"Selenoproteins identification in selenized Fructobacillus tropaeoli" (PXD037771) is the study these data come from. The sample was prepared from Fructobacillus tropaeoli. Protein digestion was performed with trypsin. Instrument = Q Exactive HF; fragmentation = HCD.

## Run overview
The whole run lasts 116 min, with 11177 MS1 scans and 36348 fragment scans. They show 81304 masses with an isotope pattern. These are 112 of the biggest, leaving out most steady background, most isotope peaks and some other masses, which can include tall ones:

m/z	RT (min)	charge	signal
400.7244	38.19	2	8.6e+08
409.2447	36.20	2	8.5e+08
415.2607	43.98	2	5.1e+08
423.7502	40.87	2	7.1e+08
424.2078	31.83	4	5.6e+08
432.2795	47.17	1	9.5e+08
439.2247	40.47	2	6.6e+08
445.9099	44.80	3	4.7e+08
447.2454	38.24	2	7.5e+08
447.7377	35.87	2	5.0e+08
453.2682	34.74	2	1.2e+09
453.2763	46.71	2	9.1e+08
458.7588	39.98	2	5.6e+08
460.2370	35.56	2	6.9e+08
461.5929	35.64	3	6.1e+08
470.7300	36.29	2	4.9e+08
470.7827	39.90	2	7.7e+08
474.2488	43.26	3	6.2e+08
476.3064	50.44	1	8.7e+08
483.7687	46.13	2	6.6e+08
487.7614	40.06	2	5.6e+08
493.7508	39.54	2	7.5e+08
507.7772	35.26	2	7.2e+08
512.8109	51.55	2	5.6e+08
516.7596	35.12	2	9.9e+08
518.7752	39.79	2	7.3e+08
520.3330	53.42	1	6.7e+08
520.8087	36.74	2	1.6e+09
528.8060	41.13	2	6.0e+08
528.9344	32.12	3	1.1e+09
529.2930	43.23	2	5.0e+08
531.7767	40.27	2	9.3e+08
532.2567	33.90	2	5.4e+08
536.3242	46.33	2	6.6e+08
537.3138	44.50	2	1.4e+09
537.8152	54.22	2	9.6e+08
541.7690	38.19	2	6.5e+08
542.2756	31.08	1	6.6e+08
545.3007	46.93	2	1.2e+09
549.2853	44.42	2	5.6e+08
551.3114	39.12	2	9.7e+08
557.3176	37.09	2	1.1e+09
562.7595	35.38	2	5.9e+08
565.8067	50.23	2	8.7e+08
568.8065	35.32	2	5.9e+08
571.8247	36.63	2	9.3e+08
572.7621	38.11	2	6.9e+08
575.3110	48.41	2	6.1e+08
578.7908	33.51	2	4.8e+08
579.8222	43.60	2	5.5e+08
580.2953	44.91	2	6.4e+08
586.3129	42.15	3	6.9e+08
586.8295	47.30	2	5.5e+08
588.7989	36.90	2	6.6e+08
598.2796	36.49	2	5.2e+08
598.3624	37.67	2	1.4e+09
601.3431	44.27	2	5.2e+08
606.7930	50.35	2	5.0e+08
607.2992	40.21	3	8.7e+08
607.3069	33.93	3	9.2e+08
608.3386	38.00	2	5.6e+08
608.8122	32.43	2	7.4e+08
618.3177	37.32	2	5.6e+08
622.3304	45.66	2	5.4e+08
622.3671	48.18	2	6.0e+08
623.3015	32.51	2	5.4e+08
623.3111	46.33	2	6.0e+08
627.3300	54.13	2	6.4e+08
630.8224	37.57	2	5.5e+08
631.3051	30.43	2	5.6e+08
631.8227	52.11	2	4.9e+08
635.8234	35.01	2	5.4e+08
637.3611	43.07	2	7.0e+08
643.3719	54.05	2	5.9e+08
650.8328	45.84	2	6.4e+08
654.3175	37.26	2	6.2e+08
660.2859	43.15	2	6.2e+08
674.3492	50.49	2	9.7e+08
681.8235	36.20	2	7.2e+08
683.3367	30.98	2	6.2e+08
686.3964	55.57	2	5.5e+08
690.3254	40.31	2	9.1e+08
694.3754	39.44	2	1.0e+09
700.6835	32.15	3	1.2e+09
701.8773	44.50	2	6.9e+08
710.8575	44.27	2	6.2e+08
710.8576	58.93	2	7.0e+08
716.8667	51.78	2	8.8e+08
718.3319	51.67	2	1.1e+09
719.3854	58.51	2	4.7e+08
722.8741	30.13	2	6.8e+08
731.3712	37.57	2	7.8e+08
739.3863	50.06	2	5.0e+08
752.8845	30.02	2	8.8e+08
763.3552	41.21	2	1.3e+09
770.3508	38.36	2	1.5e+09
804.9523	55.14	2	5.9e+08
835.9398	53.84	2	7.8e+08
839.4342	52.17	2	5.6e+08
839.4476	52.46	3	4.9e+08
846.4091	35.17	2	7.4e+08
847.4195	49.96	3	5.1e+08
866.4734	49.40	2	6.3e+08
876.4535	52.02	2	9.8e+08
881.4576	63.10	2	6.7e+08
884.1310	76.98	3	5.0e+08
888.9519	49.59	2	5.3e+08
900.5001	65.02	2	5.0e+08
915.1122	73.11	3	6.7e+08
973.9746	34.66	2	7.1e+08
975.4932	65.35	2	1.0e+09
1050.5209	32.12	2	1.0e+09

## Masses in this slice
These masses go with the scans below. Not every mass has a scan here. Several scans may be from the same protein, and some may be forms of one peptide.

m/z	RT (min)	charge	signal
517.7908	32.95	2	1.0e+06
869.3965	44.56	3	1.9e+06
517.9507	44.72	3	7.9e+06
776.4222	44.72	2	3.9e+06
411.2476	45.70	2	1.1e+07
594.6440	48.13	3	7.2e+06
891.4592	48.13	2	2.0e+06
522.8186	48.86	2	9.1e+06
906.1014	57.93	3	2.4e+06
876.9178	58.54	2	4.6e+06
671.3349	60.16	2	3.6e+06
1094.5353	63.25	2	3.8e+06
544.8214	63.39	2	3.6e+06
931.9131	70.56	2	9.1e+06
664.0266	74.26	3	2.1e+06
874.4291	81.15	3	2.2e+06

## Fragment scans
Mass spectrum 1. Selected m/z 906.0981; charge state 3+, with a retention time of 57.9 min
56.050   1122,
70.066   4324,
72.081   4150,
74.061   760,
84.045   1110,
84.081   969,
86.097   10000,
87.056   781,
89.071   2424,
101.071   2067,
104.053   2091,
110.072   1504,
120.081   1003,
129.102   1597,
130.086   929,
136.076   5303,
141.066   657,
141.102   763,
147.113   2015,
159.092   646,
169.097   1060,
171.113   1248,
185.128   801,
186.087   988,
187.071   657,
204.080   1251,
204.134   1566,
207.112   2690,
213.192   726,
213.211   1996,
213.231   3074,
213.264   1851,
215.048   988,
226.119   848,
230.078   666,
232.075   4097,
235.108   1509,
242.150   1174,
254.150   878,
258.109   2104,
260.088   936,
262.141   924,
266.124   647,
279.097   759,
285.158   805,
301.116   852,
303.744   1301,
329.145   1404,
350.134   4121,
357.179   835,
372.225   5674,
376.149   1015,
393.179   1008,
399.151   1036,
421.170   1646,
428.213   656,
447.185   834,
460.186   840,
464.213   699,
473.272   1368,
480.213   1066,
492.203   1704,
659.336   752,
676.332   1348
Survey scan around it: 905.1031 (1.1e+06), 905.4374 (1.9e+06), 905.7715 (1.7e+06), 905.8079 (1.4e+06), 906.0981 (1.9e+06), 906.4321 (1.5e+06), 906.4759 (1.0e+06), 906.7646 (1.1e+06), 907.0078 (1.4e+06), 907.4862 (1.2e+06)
Fragment ions: no ion series assigned
Suggested sequence: no reliable match

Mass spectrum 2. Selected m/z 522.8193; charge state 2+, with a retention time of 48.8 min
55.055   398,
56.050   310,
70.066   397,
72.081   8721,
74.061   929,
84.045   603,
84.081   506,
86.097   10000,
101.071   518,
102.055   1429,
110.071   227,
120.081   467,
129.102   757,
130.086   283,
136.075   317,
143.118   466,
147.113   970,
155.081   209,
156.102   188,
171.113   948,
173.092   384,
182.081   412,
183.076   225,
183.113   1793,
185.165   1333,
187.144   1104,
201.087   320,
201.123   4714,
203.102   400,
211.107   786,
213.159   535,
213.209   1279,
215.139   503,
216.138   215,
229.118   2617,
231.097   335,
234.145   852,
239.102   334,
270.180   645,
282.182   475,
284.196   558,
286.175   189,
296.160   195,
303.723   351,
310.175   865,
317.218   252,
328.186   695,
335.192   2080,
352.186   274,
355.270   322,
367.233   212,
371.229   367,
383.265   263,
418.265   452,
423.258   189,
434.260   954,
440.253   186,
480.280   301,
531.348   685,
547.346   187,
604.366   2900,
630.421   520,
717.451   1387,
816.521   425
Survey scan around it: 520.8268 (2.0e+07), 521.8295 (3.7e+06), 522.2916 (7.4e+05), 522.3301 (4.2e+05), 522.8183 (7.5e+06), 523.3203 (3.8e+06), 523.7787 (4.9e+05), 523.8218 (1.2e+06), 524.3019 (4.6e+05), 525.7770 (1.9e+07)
Fragment ions: imm L/I 86.097, imm V 72.081, a2 201.123, y6 604.366, b2 229.118, y3 335.192, a1 102.055, y7 717.451, internal VL-CO 185.165, y1 147.113, y4 434.260, internal LG 171.113, imm T 74.061, b3-H2O 310.175, y2 234.145, b2-H2O 211.107, y1-H2O 129.102, b3 328.186, internal VLG 270.180, imm E-H2O 84.045, internal LGL 284.196, internal VL 213.159, imm K-NH3 84.081, internal LG-CO 143.118, y8 816.521, internal GLVT 371.229, b5-H2O 480.280, y1-NH3 130.086, internal VLGL 383.265, b4-H2O 423.258, y5 547.346
Suggested sequence: EVVLGLVTSK
Confidence: almost certain
From: 5-methyltetrahydropteroyltriglutamate--homocysteine S-methyltransferase (FTRO_0041630, A0A3F3HF65)

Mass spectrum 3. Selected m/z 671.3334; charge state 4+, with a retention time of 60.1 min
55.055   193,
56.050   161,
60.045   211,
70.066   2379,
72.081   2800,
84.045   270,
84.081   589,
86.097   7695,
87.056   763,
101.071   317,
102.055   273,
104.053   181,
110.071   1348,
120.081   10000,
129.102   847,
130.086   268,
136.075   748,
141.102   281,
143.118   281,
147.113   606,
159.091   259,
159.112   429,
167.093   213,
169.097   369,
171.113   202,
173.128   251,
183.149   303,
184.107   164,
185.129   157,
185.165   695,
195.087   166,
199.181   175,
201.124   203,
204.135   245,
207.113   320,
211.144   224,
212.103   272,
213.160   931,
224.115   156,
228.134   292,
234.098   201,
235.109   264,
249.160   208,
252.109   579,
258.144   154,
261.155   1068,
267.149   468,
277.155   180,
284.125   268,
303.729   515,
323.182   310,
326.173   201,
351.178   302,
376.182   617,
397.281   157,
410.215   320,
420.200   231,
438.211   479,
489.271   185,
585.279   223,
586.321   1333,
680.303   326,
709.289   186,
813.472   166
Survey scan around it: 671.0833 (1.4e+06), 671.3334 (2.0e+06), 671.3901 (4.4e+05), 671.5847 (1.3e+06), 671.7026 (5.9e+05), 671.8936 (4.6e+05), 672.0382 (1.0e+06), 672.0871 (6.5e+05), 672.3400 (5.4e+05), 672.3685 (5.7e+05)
Fragment ions: imm F 120.081, imm L/I 86.097, imm V 72.081, imm P 70.066, imm H 110.071, y6 586.321, y3 261.155, y1-H2O 129.102, a1 87.056, y4 376.182, y1 147.113, imm K-NH3 84.081, internal GGH 252.109, internal PA 169.097, internal FS-CO 207.113, internal LP-CO 183.149, internal VGGH 351.178, internal NL 228.134, internal PA-CO 141.102, b2 212.103, y1-NH3 130.086, internal FS 235.109, internal SL-CO 173.128, y2 204.135, internal LP 211.144, internal GH-CO 167.093, imm S 60.045, internal SL 201.124, internal PLD 326.173, b7 709.289, y5 489.271, internal GH 195.087, a2 184.107
Suggested sequence: NPASHDSLFFSVGGHPAFNLPLDGGK picked at isotope +1
Confidence: highly likely
From: Galactose mutarotase (FTRO_0020740, A0A3F3H1H6)

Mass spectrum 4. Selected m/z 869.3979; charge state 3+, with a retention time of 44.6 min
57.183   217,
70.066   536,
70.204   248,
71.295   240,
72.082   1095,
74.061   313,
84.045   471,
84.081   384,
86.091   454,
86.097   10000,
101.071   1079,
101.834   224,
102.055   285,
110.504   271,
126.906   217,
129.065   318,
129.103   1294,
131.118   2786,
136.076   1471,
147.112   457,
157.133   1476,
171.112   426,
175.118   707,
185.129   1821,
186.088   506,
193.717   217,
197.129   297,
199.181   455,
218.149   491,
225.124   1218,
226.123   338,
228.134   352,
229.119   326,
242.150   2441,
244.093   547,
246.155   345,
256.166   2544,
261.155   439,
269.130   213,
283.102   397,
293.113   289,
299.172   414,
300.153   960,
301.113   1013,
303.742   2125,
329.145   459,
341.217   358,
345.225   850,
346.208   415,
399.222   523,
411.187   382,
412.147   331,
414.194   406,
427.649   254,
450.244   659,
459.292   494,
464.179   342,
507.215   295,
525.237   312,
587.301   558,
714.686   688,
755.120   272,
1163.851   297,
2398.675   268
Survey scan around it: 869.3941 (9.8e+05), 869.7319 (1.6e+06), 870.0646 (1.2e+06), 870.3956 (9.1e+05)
Fragment ions: imm L/I 86.097, b2 242.150, imm Y 136.076, b2-NH3 225.124, imm Q 101.071, internal QGD 301.113, y1 175.118, y4 450.244, y5 587.301, imm E-H2O 84.045, b3 299.172, b4 414.194, y2 246.155, internal GDQY 464.179, imm T 74.061, b5-NH3 525.237, imm E 102.055
Suggested sequence: LQGDQYELAGQTYYM(+15.99)NQHGFAR
Confidence: highly likely
From: Galactose mutarotase (FTRO_0020740, A0A3F3H1H6)

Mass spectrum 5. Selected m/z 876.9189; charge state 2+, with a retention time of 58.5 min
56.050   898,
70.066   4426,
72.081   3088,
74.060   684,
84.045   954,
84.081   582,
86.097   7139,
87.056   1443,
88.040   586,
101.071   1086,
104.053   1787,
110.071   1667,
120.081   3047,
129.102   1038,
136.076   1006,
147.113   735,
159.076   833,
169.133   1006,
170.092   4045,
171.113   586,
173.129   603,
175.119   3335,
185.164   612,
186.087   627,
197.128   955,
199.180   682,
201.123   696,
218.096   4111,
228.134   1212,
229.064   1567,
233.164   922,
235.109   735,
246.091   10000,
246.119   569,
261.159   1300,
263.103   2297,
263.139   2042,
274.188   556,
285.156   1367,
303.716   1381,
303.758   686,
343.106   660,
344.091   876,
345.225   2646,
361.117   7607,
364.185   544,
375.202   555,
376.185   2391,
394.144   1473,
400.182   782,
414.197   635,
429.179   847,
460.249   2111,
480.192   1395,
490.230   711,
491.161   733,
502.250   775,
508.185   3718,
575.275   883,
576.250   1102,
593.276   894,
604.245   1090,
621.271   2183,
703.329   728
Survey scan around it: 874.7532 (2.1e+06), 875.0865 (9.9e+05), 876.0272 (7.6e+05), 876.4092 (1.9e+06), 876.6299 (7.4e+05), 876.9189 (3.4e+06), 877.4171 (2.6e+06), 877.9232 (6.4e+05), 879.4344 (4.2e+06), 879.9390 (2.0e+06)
Fragment ions: b2 246.091, b3 361.117, imm L/I 86.097, a2 218.096, b4 508.185, y1 175.119, imm V 72.081, imm F 120.081, y3 345.225, internal DFL 376.185, internal DF 263.103, b5 621.271, y4 460.249, imm M 104.053, b2-NH3 229.064, internal MDF 394.144, a1 87.056, a4 480.192, internal FL 261.159, b5-NH3 604.245, imm Q 101.071, imm E-H2O 84.045, internal FL-CO 233.164, a5 593.276, y5 575.275, b3-NH3 344.091, internal DF-CO 235.109, b4-NH3 491.161, y6 703.329, b3-H2O 343.106, internal AV 171.113, imm D 88.040, y2 274.188
Suggested sequence: NMDFLIVSEQDDAVR picked at isotope +1
Confidence: almost certain
From: Galactose mutarotase (FTRO_0020740, A0A3F3H1H6)

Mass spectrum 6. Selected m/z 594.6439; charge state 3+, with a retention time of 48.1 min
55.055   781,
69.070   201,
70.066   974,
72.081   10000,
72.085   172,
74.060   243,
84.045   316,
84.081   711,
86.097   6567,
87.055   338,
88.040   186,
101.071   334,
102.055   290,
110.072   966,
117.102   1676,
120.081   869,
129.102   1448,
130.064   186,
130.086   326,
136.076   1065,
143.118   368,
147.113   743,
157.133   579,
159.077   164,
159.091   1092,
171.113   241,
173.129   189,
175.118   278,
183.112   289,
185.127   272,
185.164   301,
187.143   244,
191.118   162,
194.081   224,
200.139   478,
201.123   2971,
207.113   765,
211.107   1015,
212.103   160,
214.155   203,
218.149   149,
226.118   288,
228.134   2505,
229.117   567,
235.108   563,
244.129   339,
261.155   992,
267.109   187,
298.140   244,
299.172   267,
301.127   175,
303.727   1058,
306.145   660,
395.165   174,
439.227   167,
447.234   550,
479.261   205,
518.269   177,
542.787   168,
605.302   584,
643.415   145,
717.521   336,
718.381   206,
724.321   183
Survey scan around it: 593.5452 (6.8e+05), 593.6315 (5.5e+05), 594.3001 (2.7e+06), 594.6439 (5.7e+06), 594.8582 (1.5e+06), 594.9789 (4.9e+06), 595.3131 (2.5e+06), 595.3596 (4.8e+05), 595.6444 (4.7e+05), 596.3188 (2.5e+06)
Fragment ions: imm V 72.081, imm L/I 86.097, internal IS 201.123, b2 228.134, y1-H2O 129.102, imm W 159.091, b2-NH3 211.107, y2 261.155, imm H 110.072, y1 147.113, imm K-NH3 84.081, y5 605.302, y3 447.234, a2 200.139, y2-NH3 244.129, imm N 87.055, imm Q 101.071, y1-NH3 130.086, imm E-H2O 84.045, imm E 102.055, internal IS-H2O 183.112, y1 2+ 74.060, y6 718.381, internal IS-CO 173.129, internal EH 267.109, y4 518.269, internal WN 301.127, internal EHGA 395.165, internal SA 159.077
Suggested sequence: VQISEHGAELISAWNK
Confidence: highly likely
From: Galactose mutarotase (FTRO_0020740, A0A3F3H1H6)

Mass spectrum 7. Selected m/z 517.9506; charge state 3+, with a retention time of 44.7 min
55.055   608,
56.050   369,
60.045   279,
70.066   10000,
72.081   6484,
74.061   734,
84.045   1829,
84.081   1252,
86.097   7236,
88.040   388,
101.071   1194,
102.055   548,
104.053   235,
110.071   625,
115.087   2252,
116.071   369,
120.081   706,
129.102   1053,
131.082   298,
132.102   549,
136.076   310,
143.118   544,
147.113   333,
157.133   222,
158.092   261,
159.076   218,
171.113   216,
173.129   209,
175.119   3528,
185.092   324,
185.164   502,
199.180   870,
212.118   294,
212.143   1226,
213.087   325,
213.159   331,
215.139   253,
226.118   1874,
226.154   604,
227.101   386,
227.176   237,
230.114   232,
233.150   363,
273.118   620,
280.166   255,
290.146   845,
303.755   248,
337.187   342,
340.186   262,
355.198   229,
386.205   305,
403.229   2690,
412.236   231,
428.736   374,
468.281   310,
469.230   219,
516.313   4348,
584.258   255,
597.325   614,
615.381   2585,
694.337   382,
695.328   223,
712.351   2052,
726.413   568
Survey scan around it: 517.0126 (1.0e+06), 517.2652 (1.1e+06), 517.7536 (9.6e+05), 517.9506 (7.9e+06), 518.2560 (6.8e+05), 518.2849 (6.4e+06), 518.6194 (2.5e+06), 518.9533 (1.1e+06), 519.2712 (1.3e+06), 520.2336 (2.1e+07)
Fragment ions: imm P 70.066, imm L/I 86.097, imm V 72.081, y4 516.313, y1 175.119, y3 403.229, y5 615.381, b6 712.351, internal PQ 226.118, imm E-H2O 84.045, imm K-NH3 84.081, imm Q 101.071, internal LI-CO 199.180, y2 290.146, y2-NH3 273.118, b5 597.325, b2 226.154, y6-NH3 726.413, imm E 102.055, internal VL-CO 185.164, imm D 88.040, internal PE 227.101, b6-H2O 694.337, b3-H2O 337.187, internal VL 213.159, internal DP 213.087, internal DP-CO 185.092, b4 468.281, y3-NH3 386.205, internal PEL 340.186, y1-NH3 158.092, internal PELED 584.258, internal LI 227.176, y7-NH3 2+ 412.236, b3 355.198, b6-NH3 695.328, b8 2+ 469.230
Suggested sequence: KPELEDPQVLIDR
Confidence: almost certain
From: 5-methyltetrahydropteroyltriglutamate--homocysteine S-methyltransferase (FTRO_0041630, A0A3F3HF65)

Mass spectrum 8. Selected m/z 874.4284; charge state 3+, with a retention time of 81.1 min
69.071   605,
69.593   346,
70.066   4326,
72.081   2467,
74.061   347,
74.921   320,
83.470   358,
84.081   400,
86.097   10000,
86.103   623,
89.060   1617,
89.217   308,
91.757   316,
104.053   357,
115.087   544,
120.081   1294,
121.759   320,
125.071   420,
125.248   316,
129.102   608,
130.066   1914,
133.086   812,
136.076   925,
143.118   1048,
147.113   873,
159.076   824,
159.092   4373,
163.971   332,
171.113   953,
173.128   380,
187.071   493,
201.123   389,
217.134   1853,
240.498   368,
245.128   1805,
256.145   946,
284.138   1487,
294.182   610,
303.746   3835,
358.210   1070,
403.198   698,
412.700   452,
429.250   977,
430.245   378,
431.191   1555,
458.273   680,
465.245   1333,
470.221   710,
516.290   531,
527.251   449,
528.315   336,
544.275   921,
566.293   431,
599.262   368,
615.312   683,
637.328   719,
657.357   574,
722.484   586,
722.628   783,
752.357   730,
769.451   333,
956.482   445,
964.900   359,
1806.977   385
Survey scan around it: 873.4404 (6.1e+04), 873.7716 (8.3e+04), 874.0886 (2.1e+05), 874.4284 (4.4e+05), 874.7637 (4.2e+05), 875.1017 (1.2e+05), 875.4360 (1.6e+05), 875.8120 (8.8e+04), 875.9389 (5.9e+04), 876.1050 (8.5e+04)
Fragment ions: imm L/I 86.097, imm W 159.092, imm P 70.066, imm V 72.081, internal PF-CO 217.134, internal PF 245.128, b4 431.191, internal PW 284.138, y4 465.245, imm F 120.081, internal PFI 358.210, internal AV-CO 143.118, internal APFI 429.250, internal AV 171.113, internal PW-CO 256.145, b5 544.275, y1 147.113, a2 159.076, y7 752.357, y6 637.328, internal PWW 470.221, a4 403.198, b6 615.312, y2 294.182, y1-H2O 129.102, internal PFIAVE 657.357, b2 187.071, y5 566.293, imm K-NH3 84.081, internal TV 201.123, internal TV-CO 173.128, internal EPWW 599.262, y1 2+ 74.061, internal PFIAV 528.315
Suggested sequence: DAPFIAVEPWWGIADTVDATGNFK picked at isotope +1
Confidence: highly likely
From: Galactose mutarotase (FTRO_0020740, A0A3F3H1H6)

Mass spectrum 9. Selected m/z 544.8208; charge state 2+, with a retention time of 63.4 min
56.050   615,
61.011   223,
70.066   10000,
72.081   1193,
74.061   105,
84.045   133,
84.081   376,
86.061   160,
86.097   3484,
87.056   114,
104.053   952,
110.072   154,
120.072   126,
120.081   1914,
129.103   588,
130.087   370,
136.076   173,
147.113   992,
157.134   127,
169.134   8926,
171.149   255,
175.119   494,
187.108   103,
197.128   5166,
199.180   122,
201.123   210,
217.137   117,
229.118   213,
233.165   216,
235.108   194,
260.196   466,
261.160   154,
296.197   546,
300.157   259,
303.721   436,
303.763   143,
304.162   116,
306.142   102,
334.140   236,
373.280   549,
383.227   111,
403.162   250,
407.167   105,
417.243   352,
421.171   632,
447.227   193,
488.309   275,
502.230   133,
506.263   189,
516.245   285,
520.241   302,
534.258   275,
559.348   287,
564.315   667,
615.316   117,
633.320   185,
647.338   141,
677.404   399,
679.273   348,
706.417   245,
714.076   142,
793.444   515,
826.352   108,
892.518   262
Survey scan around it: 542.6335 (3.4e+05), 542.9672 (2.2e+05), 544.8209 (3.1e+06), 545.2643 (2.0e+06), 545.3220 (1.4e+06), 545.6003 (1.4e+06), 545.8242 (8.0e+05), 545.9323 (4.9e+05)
Fragment ions: imm P 70.066, a2 169.134, b2 197.128, imm L/I 86.097, imm F 120.081, imm V 72.081, y1 147.113, internal SFAD 421.171, y1-H2O 129.103, y3 373.280, b3 296.197, y7 793.444, y2 260.196, imm K-NH3 84.081, y1-NH3 130.087, y5 559.348, y4 488.309, y8 892.518, internal ADL 300.157, y6 706.417, internal FAD 334.140, internal DL 229.118, internal DL-CO 201.123, internal SF 235.108, internal FADL 447.227, b4 383.227, internal VS 187.108, internal SFA 306.142
Suggested sequence: PVVSFADLLK
Confidence: almost certain
From: Acetyltransferase, GNAT family (FTRO_0022210, A0A3F3H9F3)

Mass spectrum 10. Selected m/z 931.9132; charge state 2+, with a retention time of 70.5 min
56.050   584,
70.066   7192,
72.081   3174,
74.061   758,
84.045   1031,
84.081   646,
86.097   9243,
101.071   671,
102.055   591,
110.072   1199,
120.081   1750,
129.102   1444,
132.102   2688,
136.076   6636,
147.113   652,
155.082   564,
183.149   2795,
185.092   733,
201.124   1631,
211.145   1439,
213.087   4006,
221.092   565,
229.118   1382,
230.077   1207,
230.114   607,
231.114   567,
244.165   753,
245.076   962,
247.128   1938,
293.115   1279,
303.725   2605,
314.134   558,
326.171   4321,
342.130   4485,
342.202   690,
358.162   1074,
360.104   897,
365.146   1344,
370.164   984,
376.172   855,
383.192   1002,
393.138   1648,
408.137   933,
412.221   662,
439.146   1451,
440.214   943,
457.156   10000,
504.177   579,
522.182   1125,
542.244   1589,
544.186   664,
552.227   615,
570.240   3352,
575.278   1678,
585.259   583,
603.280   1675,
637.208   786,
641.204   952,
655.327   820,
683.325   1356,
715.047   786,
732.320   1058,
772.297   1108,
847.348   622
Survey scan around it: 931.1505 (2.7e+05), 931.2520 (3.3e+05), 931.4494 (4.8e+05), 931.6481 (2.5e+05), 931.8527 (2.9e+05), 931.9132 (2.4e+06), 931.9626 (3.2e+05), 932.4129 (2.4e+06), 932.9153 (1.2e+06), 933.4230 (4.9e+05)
Fragment ions: internal DPDE 457.156, imm L/I 86.097, imm P 70.066, imm Y 136.076, internal PDE 342.130, internal PID 326.171, internal PDEDL 570.240, y1 132.102, y2 247.128, internal DGGY 393.138, y2-H2O 229.118, internal PDEDLL 683.325, internal DGG 230.077, b7 772.297, y3-H2O 358.162, imm E-H2O 84.045, internal PIDG 383.192, b6-H2O 641.204, internal PIDGG 440.214, internal YED 408.137, internal DED 360.104, y3 376.172, internal DLL 342.202, b5 544.186, imm E 102.055
Suggested sequence: SDPDEDLLPIDGGYEDL
Confidence: highly likely
From: Integral membrane protein (FTRO_0020820, A0A3F3GXT6)

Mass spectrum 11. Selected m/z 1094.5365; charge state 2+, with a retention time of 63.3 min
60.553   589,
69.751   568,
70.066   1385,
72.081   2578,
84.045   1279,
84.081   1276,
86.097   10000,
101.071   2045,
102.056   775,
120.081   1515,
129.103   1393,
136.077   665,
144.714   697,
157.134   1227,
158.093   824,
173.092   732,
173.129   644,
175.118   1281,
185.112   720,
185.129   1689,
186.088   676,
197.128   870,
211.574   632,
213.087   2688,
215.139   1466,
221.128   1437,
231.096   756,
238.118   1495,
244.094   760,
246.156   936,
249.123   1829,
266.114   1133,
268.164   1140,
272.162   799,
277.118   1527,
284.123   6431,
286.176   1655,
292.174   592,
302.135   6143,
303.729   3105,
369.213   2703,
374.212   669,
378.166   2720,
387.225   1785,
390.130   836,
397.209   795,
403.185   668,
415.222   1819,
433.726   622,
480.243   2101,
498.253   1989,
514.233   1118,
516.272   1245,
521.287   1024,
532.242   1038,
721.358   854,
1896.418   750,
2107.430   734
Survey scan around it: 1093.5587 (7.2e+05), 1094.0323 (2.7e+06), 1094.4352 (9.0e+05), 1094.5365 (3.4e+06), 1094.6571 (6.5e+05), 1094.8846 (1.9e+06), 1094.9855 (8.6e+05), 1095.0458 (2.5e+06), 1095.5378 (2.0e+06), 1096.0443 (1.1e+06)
Fragment ions: imm L/I 86.097, b3-H2O 284.123, b3 302.135, internal TFE 378.166, internal PTVA 369.213, b2-H2O 213.087, imm V 72.081, imm Q 101.071, b5-H2O 498.253, internal TF 249.123, b4 415.222, a4 387.225, internal AI 185.129, internal TAI 286.176, internal FE 277.118, imm F 120.081, internal IT 215.139, internal TF-CO 221.128, imm P 70.066, y1 175.118, imm E-H2O 84.045, b5 516.272, internal AI-CO 157.134, internal TAI-H2O 268.164, y4 521.287, y2 246.156, internal VP 197.128, y6 721.358, y1-NH3 158.093, internal TVA 272.162, b4-H2O 397.209, a1 102.056, b2 231.096, internal TA 173.092, y3 374.212, imm Y 136.077
Suggested sequence: ETAITFEYDVPTVAEFQAR picked at isotope +1
Confidence: almost certain
From: Acetyltransferase, GNAT family (FTRO_0022210, A0A3F3H9F3)

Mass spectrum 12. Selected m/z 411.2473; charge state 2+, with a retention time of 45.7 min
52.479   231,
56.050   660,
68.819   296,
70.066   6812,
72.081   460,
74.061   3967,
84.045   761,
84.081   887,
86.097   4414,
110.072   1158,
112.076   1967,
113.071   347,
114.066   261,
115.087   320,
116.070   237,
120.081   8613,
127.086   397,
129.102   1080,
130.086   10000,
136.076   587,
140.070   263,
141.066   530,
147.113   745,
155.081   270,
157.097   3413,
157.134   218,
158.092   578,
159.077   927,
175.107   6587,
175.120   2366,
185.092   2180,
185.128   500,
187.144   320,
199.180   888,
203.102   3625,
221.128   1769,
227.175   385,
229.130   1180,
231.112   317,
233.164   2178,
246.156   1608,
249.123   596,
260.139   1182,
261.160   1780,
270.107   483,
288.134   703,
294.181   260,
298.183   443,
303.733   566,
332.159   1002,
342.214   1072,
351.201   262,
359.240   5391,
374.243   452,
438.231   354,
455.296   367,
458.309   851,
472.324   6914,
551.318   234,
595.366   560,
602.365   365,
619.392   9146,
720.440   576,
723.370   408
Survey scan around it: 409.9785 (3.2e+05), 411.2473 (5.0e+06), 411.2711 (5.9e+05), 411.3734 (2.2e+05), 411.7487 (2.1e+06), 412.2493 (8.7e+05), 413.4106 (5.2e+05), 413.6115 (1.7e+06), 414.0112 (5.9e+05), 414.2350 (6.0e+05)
Fragment ions: y5 619.392, imm F 120.081, y4 472.324, a2 175.107, y3 359.240, imm L/I 86.097, a1 74.061, b2 203.102, y1 175.120, b2-H2O 185.092, internal FL-CO 233.164, internal FL 261.160, internal TF-CO 221.128, y2 246.156, y2-NH3 229.130, y3-NH3 342.214, b3-H2O 332.159, internal LL-CO 199.180, internal TF 249.123, y1-NH3 158.092, y6 720.440, internal LA 185.128, internal FLL 374.243, internal LL 227.175, y4-NH3 455.296, y5-NH3 602.365, internal TF-H2O 231.112, internal LA-CO 157.134
Suggested sequence: TTFLLAR
Confidence: almost certain
From: Galactose mutarotase (FTRO_0020740, A0A3F3H1H6)

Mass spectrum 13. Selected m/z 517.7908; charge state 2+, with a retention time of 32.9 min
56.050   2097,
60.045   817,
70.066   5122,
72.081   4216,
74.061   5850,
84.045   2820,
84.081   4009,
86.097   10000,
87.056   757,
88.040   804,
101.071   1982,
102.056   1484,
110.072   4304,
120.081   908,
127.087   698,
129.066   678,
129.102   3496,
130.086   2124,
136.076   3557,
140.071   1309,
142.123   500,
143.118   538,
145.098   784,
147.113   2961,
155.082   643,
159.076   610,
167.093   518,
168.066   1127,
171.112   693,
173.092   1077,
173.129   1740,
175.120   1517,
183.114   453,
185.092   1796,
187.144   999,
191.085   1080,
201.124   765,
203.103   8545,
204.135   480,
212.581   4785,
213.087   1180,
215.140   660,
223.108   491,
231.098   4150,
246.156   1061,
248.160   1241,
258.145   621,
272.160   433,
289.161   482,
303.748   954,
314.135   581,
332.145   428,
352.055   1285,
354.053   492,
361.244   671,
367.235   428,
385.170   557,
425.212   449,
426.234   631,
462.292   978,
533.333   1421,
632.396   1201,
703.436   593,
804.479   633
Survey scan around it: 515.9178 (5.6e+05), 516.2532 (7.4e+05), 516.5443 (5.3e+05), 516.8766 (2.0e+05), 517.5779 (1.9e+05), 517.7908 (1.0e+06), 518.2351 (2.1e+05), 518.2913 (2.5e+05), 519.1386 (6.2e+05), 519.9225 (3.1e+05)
Fragment ions: imm L/I 86.097, a2 203.103, a1 74.061, imm V 72.081, b2 231.098, imm K-NH3 84.081, y1-H2O 129.102, y1 147.113, imm E-H2O 84.045, y1-NH3 130.086, imm E 102.056, y5 533.333, y2 248.160, y6 632.396, b2-H2O 213.087, internal TA 173.092, internal TL-CO 187.144, y4 462.292, internal TA-CO 145.098, internal AV 171.112, y3 361.244, internal TL 215.140, internal TA-H2O 155.082, y8 804.479, y7 703.436, b3-H2O 314.135, b4-H2O 385.170, internal AV-CO 143.118, internal TAV 272.160, b3 332.145
Suggested sequence: TETAVATLTK
Confidence: almost certain
From: 5-methyltetrahydropteroyltriglutamate--homocysteine S-methyltransferase (FTRO_0041630, A0A3F3HF65)

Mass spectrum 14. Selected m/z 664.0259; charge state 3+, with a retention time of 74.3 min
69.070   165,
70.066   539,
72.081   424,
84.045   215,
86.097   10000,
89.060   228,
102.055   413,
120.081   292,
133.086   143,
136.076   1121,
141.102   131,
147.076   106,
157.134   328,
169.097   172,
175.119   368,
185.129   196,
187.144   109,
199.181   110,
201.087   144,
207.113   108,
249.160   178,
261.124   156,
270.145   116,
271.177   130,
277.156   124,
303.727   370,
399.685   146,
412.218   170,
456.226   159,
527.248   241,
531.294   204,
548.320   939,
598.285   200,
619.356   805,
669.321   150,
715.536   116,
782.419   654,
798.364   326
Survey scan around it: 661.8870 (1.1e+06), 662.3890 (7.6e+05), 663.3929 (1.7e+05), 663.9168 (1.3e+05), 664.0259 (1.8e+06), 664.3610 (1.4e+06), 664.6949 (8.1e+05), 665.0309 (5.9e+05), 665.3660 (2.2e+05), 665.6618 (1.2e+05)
Fragment ions: imm L/I 86.097, imm Y 136.076, y4 548.320, y5 619.356, y6 782.419, imm P 70.066, imm E 102.055, y1 175.119, internal LA-CO 157.134, b9 798.364, b6 527.248, imm E-H2O 84.045, y4-NH3 531.294, b7 598.285, internal LA 185.129, internal IY-CO 249.160, b2 169.097, b5 412.218, internal PY 261.124, b8 669.321, internal AE 201.087, a2 141.102, y2-NH3 271.177, internal IY 277.156, b3 270.145
Suggested sequence: PATAADAAELLAIYAPYIR
Confidence: almost certain
From: Acetyltransferase, GNAT family (FTRO_0022210, A0A3F3H9F3)

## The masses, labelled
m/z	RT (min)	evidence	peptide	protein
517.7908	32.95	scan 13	TETAVATLTK	5-methyltetrahydropteroyltriglutamate--homocysteine S-methyltransferase (A0A3F3HF65)
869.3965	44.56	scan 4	LQGDQYELAGQTYYM(+15.99)NQHGFAR	Galactose mutarotase (A0A3F3H1H6)
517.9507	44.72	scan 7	KPELEDPQVLIDR	5-methyltetrahydropteroyltriglutamate--homocysteine S-methyltransferase (A0A3F3HF65)
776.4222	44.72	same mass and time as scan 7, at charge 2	KPELEDPQVLIDR	5-methyltetrahydropteroyltriglutamate--homocysteine S-methyltransferase (A0A3F3HF65)
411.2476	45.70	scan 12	TTFLLAR	Galactose mutarotase (A0A3F3H1H6)
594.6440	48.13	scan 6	VQISEHGAELISAWNK	Galactose mutarotase (A0A3F3H1H6)
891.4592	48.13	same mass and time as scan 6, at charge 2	VQISEHGAELISAWNK	Galactose mutarotase (A0A3F3H1H6)
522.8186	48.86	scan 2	EVVLGLVTSK	5-methyltetrahydropteroyltriglutamate--homocysteine S-methyltransferase (A0A3F3HF65)
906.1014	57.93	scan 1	unassigned	-
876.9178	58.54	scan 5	NMDFLIVSEQDDAVR picked at isotope +1	Galactose mutarotase (A0A3F3H1H6)
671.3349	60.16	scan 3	NPASHDSLFFSVGGHPAFNLPLDGGK picked at isotope +1	Galactose mutarotase (A0A3F3H1H6)
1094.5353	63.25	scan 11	ETAITFEYDVPTVAEFQAR picked at isotope +1	Acetyltransferase, GNAT family (A0A3F3H9F3)
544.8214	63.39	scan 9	PVVSFADLLK	Acetyltransferase, GNAT family (A0A3F3H9F3)
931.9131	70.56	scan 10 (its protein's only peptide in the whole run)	SDPDEDLLPIDGGYEDL	Integral membrane protein (A0A3F3GXT6) (rests on one peptide)
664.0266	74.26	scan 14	PATAADAAELLAIYAPYIR	Acetyltransferase, GNAT family (A0A3F3H9F3)
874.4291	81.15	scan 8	DAPFIAVEPWWGIADTVDATGNFK picked at isotope +1	Galactose mutarotase (A0A3F3H1H6)

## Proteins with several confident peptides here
- Scans 2, 7 and 13: 3 peptides of 5-methyltetrahydropteroyltriglutamate--homocysteine S-methyltransferase (FTRO_0041630, A0A3F3HF65). These scans cover residues 2-11 and 307-329 of its 380 residues.
- Scans 3, 4, 5, 6, 8 and 12: 6 peptides of Galactose mutarotase (FTRO_0020740, A0A3F3H1H6). These scans cover residues 11-26, 55-91, 129-154, 213-219 and 245-268 of its 291 residues.
- Scans 9, 11 and 14: 3 peptides of Acetyltransferase, GNAT family (FTRO_0022210, A0A3F3H9F3). These scans cover residues 10-47 and 182-191 of its 198 residues.